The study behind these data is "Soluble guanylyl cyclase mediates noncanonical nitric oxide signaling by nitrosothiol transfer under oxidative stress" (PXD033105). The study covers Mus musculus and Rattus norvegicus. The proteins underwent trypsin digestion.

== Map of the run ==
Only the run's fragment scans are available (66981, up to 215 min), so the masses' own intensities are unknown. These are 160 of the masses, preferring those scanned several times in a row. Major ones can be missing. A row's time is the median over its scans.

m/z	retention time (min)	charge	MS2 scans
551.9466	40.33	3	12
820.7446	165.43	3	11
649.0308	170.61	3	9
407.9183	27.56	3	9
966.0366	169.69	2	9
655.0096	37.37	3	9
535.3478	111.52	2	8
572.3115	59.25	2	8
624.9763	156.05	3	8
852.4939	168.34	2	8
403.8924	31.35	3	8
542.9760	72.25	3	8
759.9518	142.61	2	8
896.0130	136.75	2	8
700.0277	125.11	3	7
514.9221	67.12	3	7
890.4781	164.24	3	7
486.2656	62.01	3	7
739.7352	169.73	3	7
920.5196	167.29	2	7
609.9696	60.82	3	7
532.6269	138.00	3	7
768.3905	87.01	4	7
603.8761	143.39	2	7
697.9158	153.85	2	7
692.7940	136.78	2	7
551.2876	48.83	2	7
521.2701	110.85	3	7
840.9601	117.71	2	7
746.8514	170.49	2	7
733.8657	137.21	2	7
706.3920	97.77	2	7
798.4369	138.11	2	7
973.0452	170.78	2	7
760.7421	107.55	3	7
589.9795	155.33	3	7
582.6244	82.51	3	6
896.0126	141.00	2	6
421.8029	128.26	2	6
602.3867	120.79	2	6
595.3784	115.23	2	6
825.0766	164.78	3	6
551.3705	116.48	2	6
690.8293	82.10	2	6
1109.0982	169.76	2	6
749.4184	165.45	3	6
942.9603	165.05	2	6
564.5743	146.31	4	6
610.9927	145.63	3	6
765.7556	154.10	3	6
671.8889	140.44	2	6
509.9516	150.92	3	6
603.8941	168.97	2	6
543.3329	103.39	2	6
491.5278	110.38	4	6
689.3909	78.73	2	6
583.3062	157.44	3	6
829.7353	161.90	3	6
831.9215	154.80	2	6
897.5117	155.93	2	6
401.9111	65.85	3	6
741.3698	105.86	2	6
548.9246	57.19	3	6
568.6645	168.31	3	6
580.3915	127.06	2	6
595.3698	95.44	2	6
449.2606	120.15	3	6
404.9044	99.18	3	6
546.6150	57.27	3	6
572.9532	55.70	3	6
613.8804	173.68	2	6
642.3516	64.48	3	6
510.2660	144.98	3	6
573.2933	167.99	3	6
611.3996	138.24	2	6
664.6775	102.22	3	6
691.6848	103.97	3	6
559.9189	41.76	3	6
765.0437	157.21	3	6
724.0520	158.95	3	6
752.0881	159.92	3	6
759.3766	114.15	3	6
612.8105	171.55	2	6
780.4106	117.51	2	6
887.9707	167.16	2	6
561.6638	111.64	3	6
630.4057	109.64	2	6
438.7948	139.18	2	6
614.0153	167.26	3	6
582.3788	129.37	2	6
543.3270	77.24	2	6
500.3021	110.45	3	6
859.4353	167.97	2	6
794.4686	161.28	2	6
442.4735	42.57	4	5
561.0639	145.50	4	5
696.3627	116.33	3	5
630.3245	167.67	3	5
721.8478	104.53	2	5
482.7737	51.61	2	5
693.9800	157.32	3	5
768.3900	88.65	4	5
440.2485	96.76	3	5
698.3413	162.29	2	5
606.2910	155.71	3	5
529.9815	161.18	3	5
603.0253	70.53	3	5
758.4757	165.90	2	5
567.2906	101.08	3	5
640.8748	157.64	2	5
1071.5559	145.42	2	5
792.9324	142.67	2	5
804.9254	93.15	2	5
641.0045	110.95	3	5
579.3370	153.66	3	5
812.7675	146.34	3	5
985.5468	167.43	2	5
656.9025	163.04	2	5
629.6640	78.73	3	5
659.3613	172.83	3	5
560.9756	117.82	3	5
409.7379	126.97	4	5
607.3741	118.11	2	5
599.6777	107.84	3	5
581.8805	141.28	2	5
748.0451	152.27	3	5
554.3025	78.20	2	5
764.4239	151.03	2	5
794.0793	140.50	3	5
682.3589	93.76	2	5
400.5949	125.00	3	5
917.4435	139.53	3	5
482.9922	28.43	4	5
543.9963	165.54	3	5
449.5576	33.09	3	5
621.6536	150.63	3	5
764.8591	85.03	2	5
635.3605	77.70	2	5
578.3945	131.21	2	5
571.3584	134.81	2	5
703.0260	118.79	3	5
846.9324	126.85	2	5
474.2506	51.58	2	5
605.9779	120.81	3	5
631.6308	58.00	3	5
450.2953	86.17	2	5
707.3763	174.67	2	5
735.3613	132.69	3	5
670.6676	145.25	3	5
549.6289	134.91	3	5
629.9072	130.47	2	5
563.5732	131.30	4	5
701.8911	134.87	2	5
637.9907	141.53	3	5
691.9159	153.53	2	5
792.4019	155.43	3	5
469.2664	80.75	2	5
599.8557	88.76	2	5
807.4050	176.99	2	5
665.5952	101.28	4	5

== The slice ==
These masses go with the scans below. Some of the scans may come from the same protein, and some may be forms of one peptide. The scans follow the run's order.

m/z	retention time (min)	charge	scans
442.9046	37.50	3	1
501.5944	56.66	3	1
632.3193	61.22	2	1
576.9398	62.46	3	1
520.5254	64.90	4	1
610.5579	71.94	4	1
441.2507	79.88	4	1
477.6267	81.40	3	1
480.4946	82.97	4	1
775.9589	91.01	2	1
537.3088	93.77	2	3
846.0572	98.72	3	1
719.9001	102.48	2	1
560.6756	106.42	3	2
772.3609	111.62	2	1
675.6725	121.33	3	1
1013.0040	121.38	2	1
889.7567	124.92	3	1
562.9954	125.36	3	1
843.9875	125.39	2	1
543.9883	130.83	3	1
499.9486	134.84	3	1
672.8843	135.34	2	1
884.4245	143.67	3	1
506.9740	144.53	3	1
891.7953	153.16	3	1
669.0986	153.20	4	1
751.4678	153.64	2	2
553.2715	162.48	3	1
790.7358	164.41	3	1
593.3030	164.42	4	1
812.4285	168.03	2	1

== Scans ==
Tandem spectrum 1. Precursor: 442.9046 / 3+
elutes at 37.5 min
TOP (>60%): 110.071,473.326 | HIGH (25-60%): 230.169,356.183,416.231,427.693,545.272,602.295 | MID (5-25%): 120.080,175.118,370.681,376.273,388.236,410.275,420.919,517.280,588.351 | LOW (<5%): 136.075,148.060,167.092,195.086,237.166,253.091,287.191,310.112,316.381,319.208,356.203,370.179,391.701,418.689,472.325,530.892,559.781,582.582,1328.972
Peptide call: [TMT6plex]-GEEGHDPK[TMT6plex] (firm, 99%)
From: Heterogeneous nuclear ribonucleoprotein A3 (Hnrnpa3, Q6URK4, Rattus norvegicus)
Ions assigned: 376.273 is y1 +K[TMT6plex] | 473.326 is y2 +P | 237.166 is y2^2+ | 588.351 is y3 +D | 287.191 is b1 +[TMT6plex]-G | 416.231 is b2 +E | 545.272 is b3 +E | 602.295 is b4 +G | 370.179 is b5^2+ +H | 427.693 is b6^2+ +D | 418.689 is b6-18^2+ | 388.236 is a2 | 517.280 is a3 | 167.092 is int. GH-28 | 195.086 is int. GH | 253.091 is int. HD | 310.112 is int. GHD | 110.071 is H immonium | 230.169 is tag ion

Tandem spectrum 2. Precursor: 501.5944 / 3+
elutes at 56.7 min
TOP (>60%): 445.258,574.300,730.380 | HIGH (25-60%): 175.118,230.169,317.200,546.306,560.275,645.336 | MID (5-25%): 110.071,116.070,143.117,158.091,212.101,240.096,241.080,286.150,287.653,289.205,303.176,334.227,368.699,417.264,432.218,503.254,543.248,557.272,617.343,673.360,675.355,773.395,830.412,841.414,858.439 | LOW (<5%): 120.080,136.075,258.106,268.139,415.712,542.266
Peptide call: [TMT6plex]-SQEAQGLQEQR (firm, 99%)
From: Golgin subfamily A member 2 (Golga2, Q62839, Rattus norvegicus)
Ions assigned: 175.118 is y1 +R | 303.176 is y2 +Q | 432.218 is y3 +E | 560.275 is y4 +Q | 673.360 is y5 +L | 730.380 is y6 +G | 858.439 is y7 +Q | 317.200 is b1 +[TMT6plex]-S | 445.258 is b2 +Q | 574.300 is b3 +E | 645.336 is b4 +A | 773.395 is b5 +Q | 830.412 is b6 +G | 158.091 is y1-17 | 286.150 is y2-17 | 542.266 is y4-18 | 543.248 is y4-17 | 841.414 is y7-17 | 557.272 is b3-17 | 289.205 is a1 | 417.264 is a2 | 546.306 is a3 | 617.343 is a4 | 240.096 is int. QE-18 | 258.106 is int. QE | 230.169 is tag ion

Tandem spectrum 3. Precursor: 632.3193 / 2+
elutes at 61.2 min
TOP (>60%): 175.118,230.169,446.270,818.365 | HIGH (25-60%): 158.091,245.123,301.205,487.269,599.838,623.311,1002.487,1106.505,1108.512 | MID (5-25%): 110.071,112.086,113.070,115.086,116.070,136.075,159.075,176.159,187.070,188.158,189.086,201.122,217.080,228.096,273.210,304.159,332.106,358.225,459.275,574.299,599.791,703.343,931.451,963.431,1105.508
Peptide call: [TMT6plex]-AGESEDLASR (firm, 99%)
From: Golgin subfamily A member 2 (Golga2, Q62839, Rattus norvegicus)
Ions assigned: 175.118 is y1 +R | 446.270 is y4 +LAS | 963.431 is y9 | 301.205 is b1 +[TMT6plex]-A | 358.225 is b2 +G | 487.269 is b3 +E | 574.299 is b4 +S | 703.343 is b5 +E | 818.365 is b6 +D | 931.451 is b7 +L | 1002.487 is b8 +A | 158.091 is y1-17 | 245.123 is y2-17 | 273.210 is a1 | 459.275 is a3 | 623.311 is prec-18^2+ | 159.075 is int. AS | 187.070 is int. GE | 189.086 is int. ES-28 | 217.080 is int. ES | 332.106 is int. SED | 112.086 is R-17 immonium | 230.169 is tag ion

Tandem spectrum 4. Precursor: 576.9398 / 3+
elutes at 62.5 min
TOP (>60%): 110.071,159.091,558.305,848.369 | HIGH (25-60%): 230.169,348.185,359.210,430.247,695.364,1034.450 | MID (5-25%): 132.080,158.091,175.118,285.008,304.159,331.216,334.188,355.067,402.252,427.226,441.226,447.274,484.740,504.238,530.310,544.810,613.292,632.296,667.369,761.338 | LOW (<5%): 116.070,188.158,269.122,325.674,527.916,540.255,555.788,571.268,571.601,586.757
Peptide call: [TMT6plex]-EAQHWSEQAEER (firm, 99%)
From: Golgin subfamily A member 2 (Golga2, Q62839, Rattus norvegicus)
Ions assigned: 175.118 is y1 +R | 304.159 is y2 +E | 504.238 is y4 +AE | 632.296 is y5 +Q | 761.338 is y6 +E | 848.369 is y7 +S | 1034.450 is y8 +W | 359.210 is b1 +[TMT6plex]-E | 430.247 is b2 +A | 558.305 is b3 +Q | 695.364 is b4 +H | 348.185 is b4^2+ | 441.226 is b5^2+ +W | 484.740 is b6^2+ +S | 613.292 is b8^2+ +EQ | 158.091 is y1-17 | 540.255 is b7-18^2+ | 331.216 is a1 | 402.252 is a2 | 530.310 is a3 | 667.369 is a4 | 571.268 is prec-17^3+ | 110.071 is H immonium | 159.091 is W immonium | 230.169 is tag ion | 571.601 is prec-17^3+ 13C

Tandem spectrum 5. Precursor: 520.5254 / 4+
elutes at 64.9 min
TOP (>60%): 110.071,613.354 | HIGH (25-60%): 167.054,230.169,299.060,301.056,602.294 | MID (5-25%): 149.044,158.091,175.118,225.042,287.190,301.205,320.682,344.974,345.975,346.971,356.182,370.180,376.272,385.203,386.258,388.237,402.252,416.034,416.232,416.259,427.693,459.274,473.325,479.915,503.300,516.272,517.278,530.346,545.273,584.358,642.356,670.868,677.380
Compared with scan 1, the neutral mass is about 752.38 Da heavier. Shared peaks include that scan's b1, b2, b3, b4, b5^2+ and b6^2+. Moved by the same mass, divided by the ion's charge: scan 1's y2^2+ to 613.354 (y8^2+ here).
Peptide call: [TMT6plex]-GEEGHDPK[TMT6plex]EPEQLR (firm, 99%)
From: Heterogeneous nuclear ribonucleoprotein A3 (Hnrnpa3, Q6URK4, Rattus norvegicus)
Ions assigned: 175.118 is y1 +R | 416.259 is y3 +QL | 642.356 is y5 +PE | 613.354 is y8^2+ +PK[TMT6plex]E | 670.868 is y9^2+ +D | 287.190 is b1 +[TMT6plex]-G | 416.232 is b2 +E | 545.273 is b3 +E | 602.294 is b4 +G | 370.180 is b5^2+ +H | 427.693 is b6^2+ +D | 479.915 is b9^3+ +PK[TMT6plex]E | 158.091 is y1-17 | 388.237 is a2 | 517.278 is a3 | 516.272 is prec-17^4+ | 584.358 is int. PK[TMT6plex]E | 110.071 is H immonium | 230.169 is tag ion

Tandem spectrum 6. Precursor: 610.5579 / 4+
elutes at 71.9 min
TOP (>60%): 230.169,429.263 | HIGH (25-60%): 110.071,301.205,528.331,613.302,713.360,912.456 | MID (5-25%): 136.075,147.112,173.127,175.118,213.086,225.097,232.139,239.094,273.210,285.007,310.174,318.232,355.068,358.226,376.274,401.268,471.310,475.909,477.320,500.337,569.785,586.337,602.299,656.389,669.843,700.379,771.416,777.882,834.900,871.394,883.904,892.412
Peptide call: [TMT6plex]-AQVQDNESLSHLNREQEGR (firm, 99%)
From: Golgin subfamily A member 2 (Golga2, Q62839, Rattus norvegicus)
Ions assigned: 175.118 is y1 +R | 232.139 is y2 +G | 569.785 is y9^2+ | 613.302 is y10^2+ +S | 669.843 is y11^2+ +L | 713.360 is y12^2+ +S | 475.909 is y12^3+ | 777.882 is y13^2+ +E | 834.900 is y14^2+ +N | 892.412 is y15^2+ +D | 301.205 is b1 +[TMT6plex]-A | 429.263 is b2 +Q | 528.331 is b3 +V | 656.389 is b4 +Q | 771.416 is b5 +D | 871.394 is y7-17 | 883.904 is y15-17^2+ | 273.210 is a1 | 401.268 is a2 | 500.337 is a3 | 225.097 is int. SH | 110.071 is H immonium | 230.169 is tag ion

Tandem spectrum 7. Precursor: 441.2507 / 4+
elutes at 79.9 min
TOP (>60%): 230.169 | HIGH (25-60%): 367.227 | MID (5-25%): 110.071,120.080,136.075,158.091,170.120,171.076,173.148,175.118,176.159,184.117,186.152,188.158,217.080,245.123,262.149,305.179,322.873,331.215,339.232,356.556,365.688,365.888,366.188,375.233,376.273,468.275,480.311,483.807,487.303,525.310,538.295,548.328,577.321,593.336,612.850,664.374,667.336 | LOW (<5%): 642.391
Peptide call: [TMT6plex]-HLEK[TMT6plex]EEYISR (firm, 99%)
From: Golgin subfamily A member 2 (Golga2, Q62839, Rattus norvegicus)
Ions assigned: 175.118 is y1 +R | 262.149 is y2 +S | 375.233 is y3 +I | 538.295 is y4 +Y | 667.336 is y5 +E | 577.321 is y7^2+ +K[TMT6plex]E | 367.227 is b1 +[TMT6plex]-H | 184.117 is b1^2+ | 480.311 is b2 +L | 305.179 is b3^2+ +E | 483.807 is b4^2+ +K[TMT6plex] | 322.873 is b4^3+ | 548.328 is b5^2+ +E | 365.888 is b5^3+ | 612.850 is b6^2+ +E | 158.091 is y1-17 | 245.123 is y2-17 | 339.232 is a1 | 487.303 is int. EK[TMT6plex] | 110.071 is H immonium | 136.075 is Y immonium | 230.169 is tag ion

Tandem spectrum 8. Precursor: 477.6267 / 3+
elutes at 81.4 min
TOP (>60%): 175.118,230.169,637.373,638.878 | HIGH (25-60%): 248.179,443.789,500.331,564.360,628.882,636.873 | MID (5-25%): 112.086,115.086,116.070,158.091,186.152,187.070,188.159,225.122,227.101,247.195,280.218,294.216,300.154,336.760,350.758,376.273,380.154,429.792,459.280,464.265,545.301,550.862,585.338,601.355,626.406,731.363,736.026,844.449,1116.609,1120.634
Peptide call: [TMT6plex]-K[TMT6plex]LGELQER (firm, 99%)
From: Golgin subfamily A member 2 (Golga2, Q62839, Rattus norvegicus)
Ions assigned: 175.118 is y1 +R | 545.301 is y4 +LQE | 731.363 is y6 +GE | 844.449 is y7 +L | 294.216 is b1^2+ +[TMT6plex]-K[TMT6plex] | 350.758 is b2^2+ +L | 443.789 is b4^2+ +GE | 500.331 is b5^2+ +L | 564.360 is b6^2+ +Q | 628.882 is b7^2+ +E | 158.091 is y1-17 | 300.154 is int. LGE | 112.086 is R-17 immonium | 230.169 is tag ion

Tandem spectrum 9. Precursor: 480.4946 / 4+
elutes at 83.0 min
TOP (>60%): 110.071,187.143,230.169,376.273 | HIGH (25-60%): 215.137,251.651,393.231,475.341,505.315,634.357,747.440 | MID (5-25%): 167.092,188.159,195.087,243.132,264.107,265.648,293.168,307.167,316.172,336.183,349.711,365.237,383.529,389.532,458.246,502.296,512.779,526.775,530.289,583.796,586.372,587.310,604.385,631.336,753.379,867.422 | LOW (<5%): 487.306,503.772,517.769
Peptide call: [TMT6plex]-YHTINGHNC[Methylthio]EVK[TMT6plex] (firm, 99%)
From: Heterogeneous nuclear ribonucleoprotein A3 (Hnrnpa3, Q6URK4, Rattus norvegicus)
Ions assigned: 376.273 is y1 +K[TMT6plex] | 475.341 is y2 +V | 604.385 is y3 +E | 753.379 is y4 +C[Methylthio] | 867.422 is y5 +N | 393.231 is b1 +[TMT6plex]-Y | 530.289 is b2 +H | 265.648 is b2^2+ | 631.336 is b3 +T | 316.172 is b3^2+ | 458.246 is b6^2+ +ING | 526.775 is b7^2+ +H | 583.796 is b8^2+ +N | 389.532 is b8^3+ | 586.372 is y3-18 | 307.167 is b3-18^2+ | 517.769 is b7-18^2+ | 365.237 is a1 | 502.296 is a2 | 167.092 is int. GH-28 | 187.143 is int. TI-28 | 195.087 is int. GH | 215.137 is int. TI | 110.071 is H immonium | 230.169 is tag ion

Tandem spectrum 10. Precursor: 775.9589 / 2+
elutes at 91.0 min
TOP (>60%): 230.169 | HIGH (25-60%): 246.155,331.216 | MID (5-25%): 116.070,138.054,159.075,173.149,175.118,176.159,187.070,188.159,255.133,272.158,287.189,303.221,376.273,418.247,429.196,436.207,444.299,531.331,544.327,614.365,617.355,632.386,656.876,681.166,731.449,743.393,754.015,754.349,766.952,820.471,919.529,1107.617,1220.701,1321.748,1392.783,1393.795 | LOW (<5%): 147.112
Peptide call: [TMT6plex]-TLSTVSTQQK[TMT6plex] (firm, 99%)
From: Golgin subfamily A member 2 (Golga2, Q62839, Rattus norvegicus)
Ions assigned: 376.273 is y1 +K[TMT6plex] | 820.471 is y5 | 1107.617 is y8 +STV | 1220.701 is y9 +L | 331.216 is b1 +[TMT6plex]-T | 444.299 is b2 +L | 531.331 is b3 +S | 632.386 is b4 +T | 731.449 is b5 +V | 919.529 is b7 +ST | 614.365 is b4-18 | 303.221 is a1 | 766.952 is prec-18^2+ | 230.169 is tag ion

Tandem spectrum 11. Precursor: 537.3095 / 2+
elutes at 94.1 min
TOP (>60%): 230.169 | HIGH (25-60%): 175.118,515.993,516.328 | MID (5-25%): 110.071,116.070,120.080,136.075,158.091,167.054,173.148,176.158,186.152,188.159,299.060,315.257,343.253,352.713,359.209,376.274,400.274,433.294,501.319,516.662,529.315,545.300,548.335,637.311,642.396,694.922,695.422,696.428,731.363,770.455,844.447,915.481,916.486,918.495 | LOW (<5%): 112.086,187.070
Compared with scan 8, this peptide measures about 357.25 Da lighter. Shared peaks include scan 8's y1, y4 and y6.
Peptide call: [TMT6plex]-LGELQER (firm, 98%)
From: Golgin subfamily A member 2 (Golga2, Q62839, Rattus norvegicus) (or a close relative)
Ions assigned: 175.118 is y1 +R | 545.300 is y4 +LQE | 731.363 is y6 +GE | 343.253 is b1 +[TMT6plex]-L | 400.274 is b2 +G | 529.315 is b3 +E | 642.396 is b4 +L | 770.455 is b5 +Q | 158.091 is y1-17 | 315.257 is a1 | 501.319 is a3 | 112.086 is R-17 immonium | 230.169 is tag ion

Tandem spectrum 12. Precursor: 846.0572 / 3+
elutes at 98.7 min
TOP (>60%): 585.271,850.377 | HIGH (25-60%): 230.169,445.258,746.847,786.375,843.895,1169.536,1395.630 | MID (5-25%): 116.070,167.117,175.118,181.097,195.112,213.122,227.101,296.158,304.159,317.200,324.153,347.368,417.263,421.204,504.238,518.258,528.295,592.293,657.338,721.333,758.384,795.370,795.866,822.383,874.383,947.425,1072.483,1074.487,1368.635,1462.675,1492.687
Peptide call: [TMT6plex]-SQM[Oxidation]EEPPPPEPPTGPSEAEER (firm, 99%)
From: Golgin subfamily A member 2 (Golga2, Q62839, Rattus norvegicus)
Ions assigned: 175.118 is y1 +R | 304.159 is y2 +E | 504.238 is y4 +AE | 874.383 is y8 | 1072.483 is y10 +PT | 1169.536 is y11 +P | 585.271 is y11^2+ | 1395.630 is y13 +PE | 1492.687 is y14 +P | 746.847 is y14^2+ | 795.370 is y15^2+ +P | 843.895 is y16^2+ +P | 317.200 is b1 +[TMT6plex]-S | 445.258 is b2 +Q | 592.293 is b3 +M[Oxidation] | 721.333 is b4 +E | 850.377 is b5 +E | 947.425 is b6 +P | 528.295 is b3-64 | 657.338 is b4-64 | 786.375 is b5-64 | 417.263 is a2 | 822.383 is a5 | 167.117 is int. PP-28 | 195.112 is int. PP | 227.101 is int. EP | 296.158 is int. PPT | 324.153 is int. EPP | 421.204 is int. EPPP | 518.258 is int. PPPPE | 230.169 is tag ion | 795.866 is y15^2+ 13C

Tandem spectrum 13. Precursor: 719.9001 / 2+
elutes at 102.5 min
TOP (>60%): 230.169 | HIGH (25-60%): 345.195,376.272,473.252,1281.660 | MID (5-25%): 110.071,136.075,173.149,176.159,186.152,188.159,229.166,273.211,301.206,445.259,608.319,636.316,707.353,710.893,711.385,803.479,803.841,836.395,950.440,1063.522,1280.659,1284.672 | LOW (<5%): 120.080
Peptide call: [TMT6plex]-DQYAENLK[TMT6plex] (firm, 99%)
From: Golgin subfamily A member 2 (Golga2, Q62839, Rattus norvegicus)
Ions assigned: 376.272 is y1 +K[TMT6plex] | 803.479 is y5 | 345.195 is b1 +[TMT6plex]-D | 473.252 is b2 +Q | 636.316 is b3 +Y | 707.353 is b4 +A | 836.395 is b5 +E | 950.440 is b6 +N | 1063.522 is b7 +L | 445.259 is a2 | 608.319 is a3 | 710.893 is prec-18^2+ | 711.385 is prec-17^2+ | 136.075 is Y immonium | 230.169 is tag ion

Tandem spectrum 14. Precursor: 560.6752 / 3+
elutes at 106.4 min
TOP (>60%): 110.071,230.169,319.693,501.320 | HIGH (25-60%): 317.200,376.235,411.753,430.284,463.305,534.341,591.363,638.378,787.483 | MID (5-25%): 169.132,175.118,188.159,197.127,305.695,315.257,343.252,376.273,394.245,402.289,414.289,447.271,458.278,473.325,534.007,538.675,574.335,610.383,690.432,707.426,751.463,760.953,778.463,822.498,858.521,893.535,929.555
Peptide call: [TMT6plex]-SLAHLAAPVQSK[TMT6plex] (firm, 99%)
From: Golgin subfamily A member 2 (Golga2, Q62839, Rattus norvegicus)
Ions assigned: 376.273 is y1 +K[TMT6plex] | 463.305 is y2 +S | 591.363 is y3 +Q | 690.432 is y4 +V | 787.483 is y5 +P | 394.245 is y5^2+ | 858.521 is y6 +A | 929.555 is y7 +A | 317.200 is b1 +[TMT6plex]-S | 430.284 is b2 +L | 501.320 is b3 +A | 638.378 is b4 +H | 319.693 is b4^2+ | 751.463 is b5 +L | 376.235 is b5^2+ | 822.498 is b6 +A | 411.753 is b6^2+ | 893.535 is b7 +A | 447.271 is b7^2+ | 574.335 is y3-17 | 402.289 is a2 | 473.325 is a3 | 610.383 is a4 | 169.132 is int. PV-28 | 197.127 is int. PV | 110.071 is H immonium | 230.169 is tag ion

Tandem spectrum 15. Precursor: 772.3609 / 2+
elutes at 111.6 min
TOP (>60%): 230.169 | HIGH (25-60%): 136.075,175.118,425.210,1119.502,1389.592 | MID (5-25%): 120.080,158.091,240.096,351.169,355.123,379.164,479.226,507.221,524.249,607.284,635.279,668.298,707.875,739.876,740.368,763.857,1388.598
Peptide call: [TMT6plex]-C[Methylthio]QQLQQDYSR (firm, 99%)
From: CDK5 regulatory subunit-associated protein 3 (Cdk5rap3, Q9JLH7, Rattus norvegicus)
Ions assigned: 175.118 is y1 +R | 425.210 is y3 +YS | 668.298 is y5 +QD | 379.164 is b1 +[TMT6plex]-C[Methylthio] | 507.221 is b2 +Q | 635.279 is b3 +Q | 1119.502 is b7 | 158.091 is y1-17 | 351.169 is a1 | 479.226 is a2 | 607.284 is a3 | 136.075 is Y immonium | 230.169 is tag ion

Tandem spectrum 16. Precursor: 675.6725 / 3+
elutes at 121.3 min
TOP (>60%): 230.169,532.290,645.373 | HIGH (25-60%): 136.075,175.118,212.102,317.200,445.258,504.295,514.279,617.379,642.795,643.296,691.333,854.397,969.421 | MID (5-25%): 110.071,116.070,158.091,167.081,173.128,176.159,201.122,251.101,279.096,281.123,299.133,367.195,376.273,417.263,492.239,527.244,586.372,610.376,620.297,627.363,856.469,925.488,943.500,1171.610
Peptide call: [TMT6plex]-SQSLPNSLDYAQTSER (firm, 99%)
From: Regulator of microtubule dynamics protein 3 (Rmdn3, Q66H15, Rattus norvegicus)
Ions assigned: 175.118 is y1 +R | 492.239 is y4 +TSE | 620.297 is y5 +Q | 691.333 is y6 +A | 854.397 is y7 +Y | 969.421 is y8 +D | 317.200 is b1 +[TMT6plex]-S | 445.258 is b2 +Q | 532.290 is b3 +S | 645.373 is b4 +L | 856.469 is b6 +PN | 943.500 is b7 +S | 1171.610 is b9 +LD | 158.091 is y1-17 | 514.279 is b3-18 | 627.363 is b4-18 | 925.488 is b7-18 | 417.263 is a2 | 504.295 is a3 | 617.379 is a4 | 173.128 is int. SL-28 | 201.122 is int. SL | 212.102 is int. PN | 251.101 is int. DY-28 | 279.096 is int. DY | 281.123 is int. PNS-18 | 299.133 is int. PNS | 527.244 is int. PNSLD | 136.075 is Y immonium | 230.169 is tag ion

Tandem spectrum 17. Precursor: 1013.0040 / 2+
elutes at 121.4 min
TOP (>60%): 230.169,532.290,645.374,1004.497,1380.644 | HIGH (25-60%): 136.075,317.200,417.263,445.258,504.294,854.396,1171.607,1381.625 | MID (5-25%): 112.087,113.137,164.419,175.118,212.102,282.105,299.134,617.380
Same neutral mass as scan 16, in a different charge state and at about the same time. Recurring here: scan 16's b1, b2, b3, b4, b9, y1 and y7.
Peptide call: [TMT6plex]-SQSLPNSLDYAQTSER (good, 90%)
From: Regulator of microtubule dynamics protein 3 (Rmdn3, Q66H15, Rattus norvegicus)
Ions assigned: 175.118 is y1 +R | 854.396 is y7 | 317.200 is b1 +[TMT6plex]-S | 445.258 is b2 +Q | 532.290 is b3 +S | 645.374 is b4 +L | 1171.607 is b9 | 417.263 is a2 | 504.294 is a3 | 617.380 is a4 | 1004.497 is prec-17^2+ | 212.102 is int. PN | 299.134 is int. PNS | 112.087 is R-17 immonium | 136.075 is Y immonium | 230.169 is tag ion

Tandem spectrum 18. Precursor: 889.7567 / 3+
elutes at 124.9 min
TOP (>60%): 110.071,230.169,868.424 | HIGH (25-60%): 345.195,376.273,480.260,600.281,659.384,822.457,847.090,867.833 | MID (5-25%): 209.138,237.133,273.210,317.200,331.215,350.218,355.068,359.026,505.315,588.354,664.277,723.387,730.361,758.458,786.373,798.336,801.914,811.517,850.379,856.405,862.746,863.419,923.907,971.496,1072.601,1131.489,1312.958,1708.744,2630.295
Peptide call: [TMT6plex]-DM[Oxidation]GDSVSEESNQALHVAM[Oxidation]EK[TMT6plex] (good, 90%)
From: Golgin subfamily A member 2 (Golga2, Q62839, Rattus norvegicus)
Ions assigned: 376.273 is y1 +K[TMT6plex] | 505.315 is y2 +E | 723.387 is y4 +AM[Oxidation] | 822.457 is y5 +V | 480.260 is y6^2+ +H | 1072.601 is y7 +L | 345.195 is b1 +[TMT6plex]-D | 664.277 is b4 +M[Oxidation]GD | 850.379 is b6 +SV | 1708.744 is b14 | 588.354 is y3-64 | 758.458 is y5-64 | 600.281 is b4-64 | 786.373 is b6-64 | 1131.489 is b9-64 | 317.200 is a1 | 868.424 is prec-64^3+ | 350.218 is int. LHV | 110.071 is H immonium | 230.169 is tag ion

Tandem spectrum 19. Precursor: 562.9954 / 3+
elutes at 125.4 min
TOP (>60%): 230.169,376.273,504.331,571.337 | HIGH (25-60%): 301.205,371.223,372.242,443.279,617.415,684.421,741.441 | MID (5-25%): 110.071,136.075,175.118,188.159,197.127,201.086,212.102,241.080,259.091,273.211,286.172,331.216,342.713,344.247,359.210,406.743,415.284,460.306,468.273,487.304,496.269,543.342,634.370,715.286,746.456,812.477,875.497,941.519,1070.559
Peptide call: [TMT6plex]-AAAQLGAEELQK[TMT6plex] (firm, 99%)
From: Golgin subfamily A member 2 (Golga2, Q62839, Rattus norvegicus)
Ions assigned: 376.273 is y1 +K[TMT6plex] | 504.331 is y2 +Q | 617.415 is y3 +L | 746.456 is y4 +E | 875.497 is y5 +E | 301.205 is b1 +[TMT6plex]-A | 372.242 is b2 +A | 443.279 is b3 +A | 571.337 is b4 +Q | 684.421 is b5 +L | 741.441 is b6 +G | 812.477 is b7 +A | 941.519 is b8 +E | 1070.559 is b9 +E | 487.304 is y2-17 | 273.211 is a1 | 344.247 is a2 | 415.284 is a3 | 543.342 is a4 | 201.086 is int. AE | 241.080 is int. EE-18 | 259.091 is int. EE | 230.169 is tag ion

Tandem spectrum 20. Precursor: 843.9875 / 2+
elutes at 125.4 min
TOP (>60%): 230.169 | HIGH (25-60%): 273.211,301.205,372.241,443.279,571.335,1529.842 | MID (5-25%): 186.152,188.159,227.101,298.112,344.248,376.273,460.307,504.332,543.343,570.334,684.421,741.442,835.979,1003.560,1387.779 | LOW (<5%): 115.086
The same neutral mass as scan 19, in a different charge state and at about the same time. Shared peaks include scan 19's b1, b2, b3, b4, b5, b6, y1 and y2.
Peptide call: [TMT6plex]-AAAQLGAEELQK[TMT6plex] (firm, 99%)
From: Golgin subfamily A member 2 (Golga2, Q62839, Rattus norvegicus)
Ions assigned: 376.273 is y1 +K[TMT6plex] | 504.332 is y2 +Q | 1003.560 is y7 | 301.205 is b1 +[TMT6plex]-A | 372.241 is b2 +A | 443.279 is b3 +A | 571.335 is b4 +Q | 684.421 is b5 +L | 741.442 is b6 +G | 273.211 is a1 | 344.248 is a2 | 543.343 is a4 | 230.169 is tag ion

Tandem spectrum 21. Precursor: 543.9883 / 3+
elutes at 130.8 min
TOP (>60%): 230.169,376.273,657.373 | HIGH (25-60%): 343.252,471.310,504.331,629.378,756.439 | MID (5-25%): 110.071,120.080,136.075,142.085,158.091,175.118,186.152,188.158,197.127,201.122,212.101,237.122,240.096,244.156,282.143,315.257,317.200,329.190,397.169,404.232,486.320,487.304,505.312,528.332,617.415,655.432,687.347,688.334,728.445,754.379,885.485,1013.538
Peptide call: [TMT6plex]-LQGEVEQLQK[TMT6plex] (firm, 99%)
From: Golgin subfamily A member 2 (Golga2, Q62839, Rattus norvegicus)
Ions assigned: 376.273 is y1 +K[TMT6plex] | 504.331 is y2 +Q | 617.415 is y3 +L | 343.252 is b1 +[TMT6plex]-L | 471.310 is b2 +Q | 528.332 is b3 +G | 657.373 is b4 +E | 756.439 is b5 +V | 885.485 is b6 +E | 1013.538 is b7 +Q | 486.320 is y2-18 | 244.156 is y2-17^2+ | 728.445 is y4-17 | 315.257 is a1 | 629.378 is a4 | 230.169 is tag ion

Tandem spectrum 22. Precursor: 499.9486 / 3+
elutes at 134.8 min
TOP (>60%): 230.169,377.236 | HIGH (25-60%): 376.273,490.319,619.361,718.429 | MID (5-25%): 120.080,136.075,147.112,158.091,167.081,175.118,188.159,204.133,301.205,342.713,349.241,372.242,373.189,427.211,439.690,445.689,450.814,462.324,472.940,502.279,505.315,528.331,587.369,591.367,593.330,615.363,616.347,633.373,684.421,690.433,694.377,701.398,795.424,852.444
Peptide call: [TMT6plex]-FLEVM[Oxidation]QEK[TMT6plex] (firm, 99%)
From: Golgin subfamily A member 2 (Golga2, Q62839, Rattus norvegicus)
Ions assigned: 376.273 is y1 +K[TMT6plex] | 505.315 is y2 +E | 633.373 is y3 +Q | 377.236 is b1 +[TMT6plex]-F | 490.319 is b2 +L | 619.361 is b3 +E | 718.429 is b4 +V | 615.363 is y3-18 | 616.347 is y3-17 | 349.241 is a1 | 462.324 is a2 | 591.367 is a3 | 690.433 is a4 | 120.080 is F immonium | 230.169 is tag ion

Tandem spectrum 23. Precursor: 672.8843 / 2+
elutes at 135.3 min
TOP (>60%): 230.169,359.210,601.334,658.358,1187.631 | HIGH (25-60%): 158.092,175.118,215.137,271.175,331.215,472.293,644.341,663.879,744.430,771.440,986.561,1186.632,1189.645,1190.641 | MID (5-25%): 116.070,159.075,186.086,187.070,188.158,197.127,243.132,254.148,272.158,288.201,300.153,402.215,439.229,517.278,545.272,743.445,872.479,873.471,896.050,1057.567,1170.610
Peptide call: [TMT6plex]-ELEGLTGQLR (firm, 99%)
From: Golgin subfamily A member 2 (Golga2, Q62839, Rattus norvegicus)
Ions assigned: 175.118 is y1 +R | 288.201 is y2 +L | 744.430 is y7 | 873.471 is y8 +E | 986.561 is y9 +L | 359.210 is b1 +[TMT6plex]-E | 472.293 is b2 +L | 601.334 is b3 +E | 658.358 is b4 +G | 771.440 is b5 +L | 872.479 is b6 +T | 1057.567 is b8 +GQ | 158.092 is y1-17 | 271.175 is y2-17 | 331.215 is a1 | 743.445 is a5 | 663.879 is prec-18^2+ | 159.075 is int. TG | 186.086 is int. GQ | 187.070 is int. EG | 197.127 is int. LT-18 | 215.137 is int. LT | 243.132 is int. LE | 254.148 is int. GLT-18 | 272.158 is int. GLT | 300.153 is int. LEG | 230.169 is tag ion

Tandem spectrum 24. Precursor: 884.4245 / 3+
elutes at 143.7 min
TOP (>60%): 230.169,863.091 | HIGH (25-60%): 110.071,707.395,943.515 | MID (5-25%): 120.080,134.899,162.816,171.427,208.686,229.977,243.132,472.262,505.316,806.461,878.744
Relative to scan 18, the neutral mass is about 16.00 Da lighter. The peaks in common include scan 18's y2. Shifted by that mass, divided by the ion's charge: scan 18's y4 to 707.395, y5 to 806.461, y6^2+ to 472.262.
Peptide call: [TMT6plex]-DM[Oxidation]GDSVSEESNQALHVAMEK[TMT6plex] (tentative, 60%)
From: Golgin subfamily A member 2 (Golga2, Q62839, Rattus norvegicus), if the peptide is right
Ions assigned: 505.316 is y2 +EK[TMT6plex] | 707.395 is y4 +AM | 806.461 is y5 +V | 943.515 is y6 +H | 472.262 is y6^2+ | 863.091 is prec-64^3+ | 878.744 is prec-17^3+ | 110.071 is H immonium | 230.169 is tag ion

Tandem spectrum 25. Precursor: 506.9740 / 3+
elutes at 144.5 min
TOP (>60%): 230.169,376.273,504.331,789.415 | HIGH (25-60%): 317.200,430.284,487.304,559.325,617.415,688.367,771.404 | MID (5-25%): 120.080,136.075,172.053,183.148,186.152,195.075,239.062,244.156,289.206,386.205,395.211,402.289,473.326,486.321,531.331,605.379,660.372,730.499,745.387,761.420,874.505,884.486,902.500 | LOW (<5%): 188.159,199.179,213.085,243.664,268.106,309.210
Peptide call: [TMT6plex]-SLEETIIQK[TMT6plex] (firm, 99%)
From: Golgi-specific brefeldin A-resistance guanine nucleotide exchange factor 1 (Gbf1, Q6DFZ1, Mus musculus)
Ions assigned: 376.273 is y1 +K[TMT6plex] | 504.331 is y2 +Q | 617.415 is y3 +I | 309.210 is y3^2+ | 730.499 is y4 +I | 317.200 is b1 +[TMT6plex]-S | 430.284 is b2 +L | 559.325 is b3 +E | 688.367 is b4 +E | 789.415 is b5 +T | 902.500 is b6 +I | 486.321 is y2-18 | 487.304 is y2-17 | 244.156 is y2-17^2+ | 771.404 is b5-18 | 884.486 is b6-18 | 289.206 is a1 | 402.289 is a2 | 531.331 is a3 | 660.372 is a4 | 761.420 is a5 | 874.505 is a6 | 230.169 is tag ion

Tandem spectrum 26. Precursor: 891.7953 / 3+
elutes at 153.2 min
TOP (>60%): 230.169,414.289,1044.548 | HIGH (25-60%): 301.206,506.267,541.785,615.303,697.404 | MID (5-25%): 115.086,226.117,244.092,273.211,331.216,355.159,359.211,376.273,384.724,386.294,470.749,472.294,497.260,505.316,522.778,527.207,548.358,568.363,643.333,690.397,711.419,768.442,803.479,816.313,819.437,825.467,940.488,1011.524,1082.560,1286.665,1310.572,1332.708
Peptide call: [TMT6plex]-AIPGEAGDAAM[Oxidation]LSSLPQEGQEK[TMT6plex] (firm, 99%)
From: Regulator of microtubule dynamics protein 3 (Rmdn3, Q66H15, Rattus norvegicus)
Ions assigned: 376.273 is y1 +K[TMT6plex] | 505.316 is y2 +E | 690.397 is y4 +GQ | 819.437 is y5 +E | 1044.548 is y7 +PQ | 522.778 is y7^2+ | 301.206 is b1 +[TMT6plex]-A | 414.289 is b2 +I | 568.363 is b4 +PG | 697.404 is b5 +E | 768.442 is b6 +A | 825.467 is b7 +G | 940.488 is b8 +D | 1011.524 is b9 +A | 1082.560 is b10 +A | 273.211 is a1 | 386.294 is a2 | 226.117 is int. PQ | 244.092 is int. AGD | 355.159 is int. PQE | 527.207 is int. PGEAGD | 230.169 is tag ion

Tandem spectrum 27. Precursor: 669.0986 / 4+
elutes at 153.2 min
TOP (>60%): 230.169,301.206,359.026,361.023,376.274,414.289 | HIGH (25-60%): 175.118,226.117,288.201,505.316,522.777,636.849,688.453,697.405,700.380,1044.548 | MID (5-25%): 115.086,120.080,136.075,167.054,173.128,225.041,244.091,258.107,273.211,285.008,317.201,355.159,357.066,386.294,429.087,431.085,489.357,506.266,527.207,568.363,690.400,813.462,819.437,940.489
The same neutral mass as scan 26, in a different charge state and at about the same time. The peaks in common include scan 26's b5, b8, y1, y2, y4, y5, y7 and y7^2+.
Peptide call: [TMT6plex]-AIPGEAGDAAM[Oxidation]LSSLPQEGQEK[TMT6plex] (good, 90%)
From: Regulator of microtubule dynamics protein 3 (Rmdn3, Q66H15, Rattus norvegicus)
Ions assigned: 376.274 is y1 +K[TMT6plex] | 505.316 is y2 +E | 690.400 is y4 +GQ | 819.437 is y5 +E | 1044.548 is y7 +PQ | 522.777 is y7^2+ | 301.206 is b1 +[TMT6plex]-A | 414.289 is b2 +I | 568.363 is b4 +PG | 697.405 is b5 +E | 940.489 is b8 +AGD | 273.211 is a1 | 386.294 is a2 | 244.091 is int. AGD | 258.107 is int. GEA | 355.159 is int. PQE | 527.207 is int. PGEAGD | 230.169 is tag ion

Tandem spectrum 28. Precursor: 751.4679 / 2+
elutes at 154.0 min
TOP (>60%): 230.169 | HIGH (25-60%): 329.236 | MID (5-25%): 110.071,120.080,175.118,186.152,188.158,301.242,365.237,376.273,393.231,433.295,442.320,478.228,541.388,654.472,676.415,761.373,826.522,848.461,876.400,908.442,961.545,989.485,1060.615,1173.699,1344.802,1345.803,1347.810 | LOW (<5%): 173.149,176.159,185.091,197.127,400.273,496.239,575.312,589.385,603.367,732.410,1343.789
Peptide call: [TMT6plex]-VLVLGDSGVGK[TMT6plex] (good, 95%)
From: Rab-like protein 3 (Rabl3, Q9D4V7, Mus musculus)
Ions assigned: 376.273 is y1 +K[TMT6plex] | 433.295 is y2 +G | 589.385 is y4 +GV | 676.415 is y5 +S | 848.461 is y7 +GD | 961.545 is y8 +L | 1060.615 is y9 +V | 1173.699 is y10 +L | 329.236 is b1 +[TMT6plex]-V | 442.320 is b2 +L | 541.388 is b3 +V | 654.472 is b4 +L | 826.522 is b6 +GD | 301.242 is a1 | 230.169 is tag ion

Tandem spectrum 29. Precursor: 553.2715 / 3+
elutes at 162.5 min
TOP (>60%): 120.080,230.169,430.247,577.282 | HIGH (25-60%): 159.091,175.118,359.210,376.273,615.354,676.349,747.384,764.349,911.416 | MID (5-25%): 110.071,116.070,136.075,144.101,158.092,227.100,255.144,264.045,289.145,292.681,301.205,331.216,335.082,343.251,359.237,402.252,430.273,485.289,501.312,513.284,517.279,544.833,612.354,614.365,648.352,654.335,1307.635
Peptide call: [TMT6plex]-EAM[Oxidation]VAFC[Methylthio]NAAIAR (firm, 99%)
From: Golgin subfamily A member 2 (Golga2, Q62839, Rattus norvegicus)
Ions assigned: 175.118 is y1 +R | 359.237 is y3 +IA | 430.273 is y4 +A | 501.312 is y5 +A | 615.354 is y6 +N | 764.349 is y7 +C[Methylthio] | 911.416 is y8 +F | 359.210 is b1 +[TMT6plex]-E | 430.247 is b2 +A | 577.282 is b3 +M[Oxidation] | 676.349 is b4 +V | 747.384 is b5 +A | 158.092 is y1-17 | 513.284 is b3-64 | 612.354 is b4-64 | 331.216 is a1 | 402.252 is a2 | 648.352 is a4 | 264.045 is int. C[Methylthio]N | 335.082 is int. C[Methylthio]NA | 120.080 is F immonium | 230.169 is tag ion

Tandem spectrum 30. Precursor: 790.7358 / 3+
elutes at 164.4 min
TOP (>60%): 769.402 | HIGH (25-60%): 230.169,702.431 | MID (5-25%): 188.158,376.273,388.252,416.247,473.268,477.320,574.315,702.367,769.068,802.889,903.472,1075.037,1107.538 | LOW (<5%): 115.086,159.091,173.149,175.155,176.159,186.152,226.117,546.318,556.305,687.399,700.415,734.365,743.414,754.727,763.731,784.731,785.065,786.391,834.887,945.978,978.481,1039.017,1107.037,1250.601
Peptide call: [TMT6plex]-WGTLTDC[Methylthio]VVM[Oxidation]RDPQTK[TMT6plex] (firm, 99%)
From: Heterogeneous nuclear ribonucleoprotein A3 (Hnrnpa3, Q6URK4, Rattus norvegicus)
Ions assigned: 376.273 is y1 +K[TMT6plex] | 477.320 is y2 +T | 702.431 is y4 +PQ | 734.365 is y10^2+ | 416.247 is b1 +[TMT6plex]-W | 473.268 is b2 +G | 574.315 is b3 +T | 687.399 is b4 +L | 903.472 is b6 +TD | 1250.601 is b9 +C[Methylthio]VV | 834.887 is b12^2+ +M[Oxidation]RD | 702.367 is y10-64^2+ | 556.305 is b3-18 | 388.252 is a1 | 546.318 is a3 | 769.402 is prec-64^3+ | 784.731 is prec-18^3+ | 785.065 is prec-17^3+ | 159.091 is W immonium | 230.169 is tag ion

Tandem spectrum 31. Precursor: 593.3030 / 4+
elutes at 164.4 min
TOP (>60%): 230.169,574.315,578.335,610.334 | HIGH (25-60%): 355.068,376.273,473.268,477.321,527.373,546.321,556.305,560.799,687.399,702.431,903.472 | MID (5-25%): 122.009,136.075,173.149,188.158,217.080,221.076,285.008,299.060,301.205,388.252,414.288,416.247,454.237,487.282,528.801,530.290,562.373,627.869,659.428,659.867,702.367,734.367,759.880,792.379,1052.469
Same neutral mass as scan 30, in a different charge state and at about the same time. Shared peaks include that scan's b2, b3, b4, b6, y1, y2, y4 and y10^2+.
Peptide call: [TMT6plex]-WGTLTDC[Methylthio]VVM[Oxidation]RDPQTK[TMT6plex] (firm, 99%)
From: Heterogeneous nuclear ribonucleoprotein A3 (Hnrnpa3, Q6URK4, Rattus norvegicus)
Ions assigned: 376.273 is y1 +K[TMT6plex] | 477.321 is y2 +T | 702.431 is y4 +PQ | 487.282 is y6^2+ +RD | 560.799 is y7^2+ +M[Oxidation] | 610.334 is y8^2+ +V | 659.867 is y9^2+ +V | 734.367 is y10^2+ +C[Methylthio] | 416.247 is b1 +[TMT6plex]-W | 473.268 is b2 +G | 574.315 is b3 +T | 687.399 is b4 +L | 903.472 is b6 +TD | 1052.469 is b7 +C[Methylthio] | 528.801 is y7-64^2+ | 578.335 is y8-64^2+ | 627.869 is y9-64^2+ | 702.367 is y10-64^2+ | 556.305 is b3-18 | 388.252 is a1 | 546.321 is a3 | 217.080 is int. TD | 230.169 is tag ion

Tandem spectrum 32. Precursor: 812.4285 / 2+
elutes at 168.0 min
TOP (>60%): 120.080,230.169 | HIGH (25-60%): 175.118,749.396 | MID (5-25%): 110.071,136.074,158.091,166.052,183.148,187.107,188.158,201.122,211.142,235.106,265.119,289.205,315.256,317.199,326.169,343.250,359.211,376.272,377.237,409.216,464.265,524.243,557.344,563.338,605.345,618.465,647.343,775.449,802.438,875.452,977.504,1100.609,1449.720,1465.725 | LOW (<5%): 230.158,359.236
Peptide call: [TMT6plex]-SFVADVEPIFDR (firm, 99%)
From: Prolyl hydroxylase EGLN3 (Egln3, Q62630, Rattus norvegicus)
Ions assigned: 175.118 is y1 +R | 647.343 is y5 | 875.452 is y7 +VE | 317.199 is b1 +[TMT6plex]-S | 464.265 is b2 +F | 563.338 is b3 +V | 749.396 is b5 +AD | 977.504 is b7 +VE | 1449.720 is b11 | 158.091 is y1-17 | 289.205 is a1 | 326.169 is int. VEP | 120.080 is F immonium | 230.169 is tag ion

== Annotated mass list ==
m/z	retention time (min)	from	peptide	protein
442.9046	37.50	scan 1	[TMT6plex]-GEEGHDPK[TMT6plex]	Hnrnpa3
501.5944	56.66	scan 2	[TMT6plex]-SQEAQGLQEQR	Golga2
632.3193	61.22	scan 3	[TMT6plex]-AGESEDLASR	Golga2
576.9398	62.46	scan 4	[TMT6plex]-EAQHWSEQAEER	Golga2
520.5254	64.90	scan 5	[TMT6plex]-GEEGHDPK[TMT6plex]EPEQLR	Hnrnpa3
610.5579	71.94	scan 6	[TMT6plex]-AQVQDNESLSHLNREQEGR	Golga2
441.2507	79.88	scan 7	[TMT6plex]-HLEK[TMT6plex]EEYISR	Golga2
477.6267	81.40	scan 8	[TMT6plex]-K[TMT6plex]LGELQER	Golga2
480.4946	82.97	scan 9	[TMT6plex]-YHTINGHNC[Methylthio]EVK[TMT6plex]	Hnrnpa3
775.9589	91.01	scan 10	[TMT6plex]-TLSTVSTQQK[TMT6plex]	Golga2
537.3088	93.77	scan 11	[TMT6plex]-LGELQER	Golga2 (or a close relative)
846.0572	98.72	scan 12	[TMT6plex]-SQM[Oxidation]EEPPPPEPPTGPSEAEER	Golga2
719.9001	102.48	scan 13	[TMT6plex]-DQYAENLK[TMT6plex]	Golga2
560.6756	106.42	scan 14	[TMT6plex]-SLAHLAAPVQSK[TMT6plex]	Golga2
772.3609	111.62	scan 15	[TMT6plex]-C[Methylthio]QQLQQDYSR	Cdk5rap3
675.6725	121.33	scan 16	[TMT6plex]-SQSLPNSLDYAQTSER	Rmdn3
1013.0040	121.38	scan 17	[TMT6plex]-SQSLPNSLDYAQTSER	Rmdn3
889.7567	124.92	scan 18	[TMT6plex]-DM[Oxidation]GDSVSEESNQALHVAM[Oxidation]EK[TMT6plex]	Golga2
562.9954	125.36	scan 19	[TMT6plex]-AAAQLGAEELQK[TMT6plex]	Golga2
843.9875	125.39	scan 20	[TMT6plex]-AAAQLGAEELQK[TMT6plex]	Golga2
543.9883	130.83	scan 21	[TMT6plex]-LQGEVEQLQK[TMT6plex]	Golga2
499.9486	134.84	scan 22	[TMT6plex]-FLEVM[Oxidation]QEK[TMT6plex]	Golga2
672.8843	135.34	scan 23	[TMT6plex]-ELEGLTGQLR	Golga2
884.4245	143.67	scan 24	[TMT6plex]-DM[Oxidation]GDSVSEESNQALHVAMEK[TMT6plex] (uncertain)	Golga2, if the peptide is right
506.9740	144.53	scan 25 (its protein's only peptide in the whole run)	[TMT6plex]-SLEETIIQK[TMT6plex]	Gbf1 (rests on one peptide)
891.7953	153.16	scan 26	[TMT6plex]-AIPGEAGDAAM[Oxidation]LSSLPQEGQEK[TMT6plex]	Rmdn3
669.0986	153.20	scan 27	[TMT6plex]-AIPGEAGDAAM[Oxidation]LSSLPQEGQEK[TMT6plex]	Rmdn3
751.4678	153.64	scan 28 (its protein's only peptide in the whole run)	[TMT6plex]-VLVLGDSGVGK[TMT6plex]	Rabl3 (rests on one peptide)
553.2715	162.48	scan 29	[TMT6plex]-EAM[Oxidation]VAFC[Methylthio]NAAIAR	Golga2
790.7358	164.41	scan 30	[TMT6plex]-WGTLTDC[Methylthio]VVM[Oxidation]RDPQTK[TMT6plex]	Hnrnpa3
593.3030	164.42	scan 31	[TMT6plex]-WGTLTDC[Methylthio]VVM[Oxidation]RDPQTK[TMT6plex]	Hnrnpa3
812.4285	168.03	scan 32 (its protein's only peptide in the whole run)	[TMT6plex]-SFVADVEPIFDR	Egln3 (rests on one peptide)

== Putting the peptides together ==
- Scans 1, 5, 9, 30 and 31: 4 peptides of Heterogeneous nuclear ribonucleoprotein A3 (Hnrnpa3, Q6URK4, Rattus norvegicus). These scans cover residues 22-35, 58-73 and 188-199 of its 379 residues.
- Scans 2, 3, 4, 6, 7, 8, 10, 11, 12, 13, 14, 18, 19, 20, 21, 22, 23 and 29: 17 peptides of Golgin subfamily A member 2 (Golga2, Q62839, Rattus norvegicus). These scans cover residues 248-257, 271-280, 329-340, 394-401, 444-503, 510-521, 583-590, 602-612, 730-742, 763-774, 784-803, 808-815 and 857-866 of its 998 residues. 1 of the peptides could also come from a close relative. Scan 24 may belong here too.
- Scans 16, 17, 26 and 27: 2 peptides of Regulator of microtubule dynamics protein 3 (Rmdn3, Q66H15, Rattus norvegicus). These scans cover residues 44-59 and 68-89 of its 471 residues.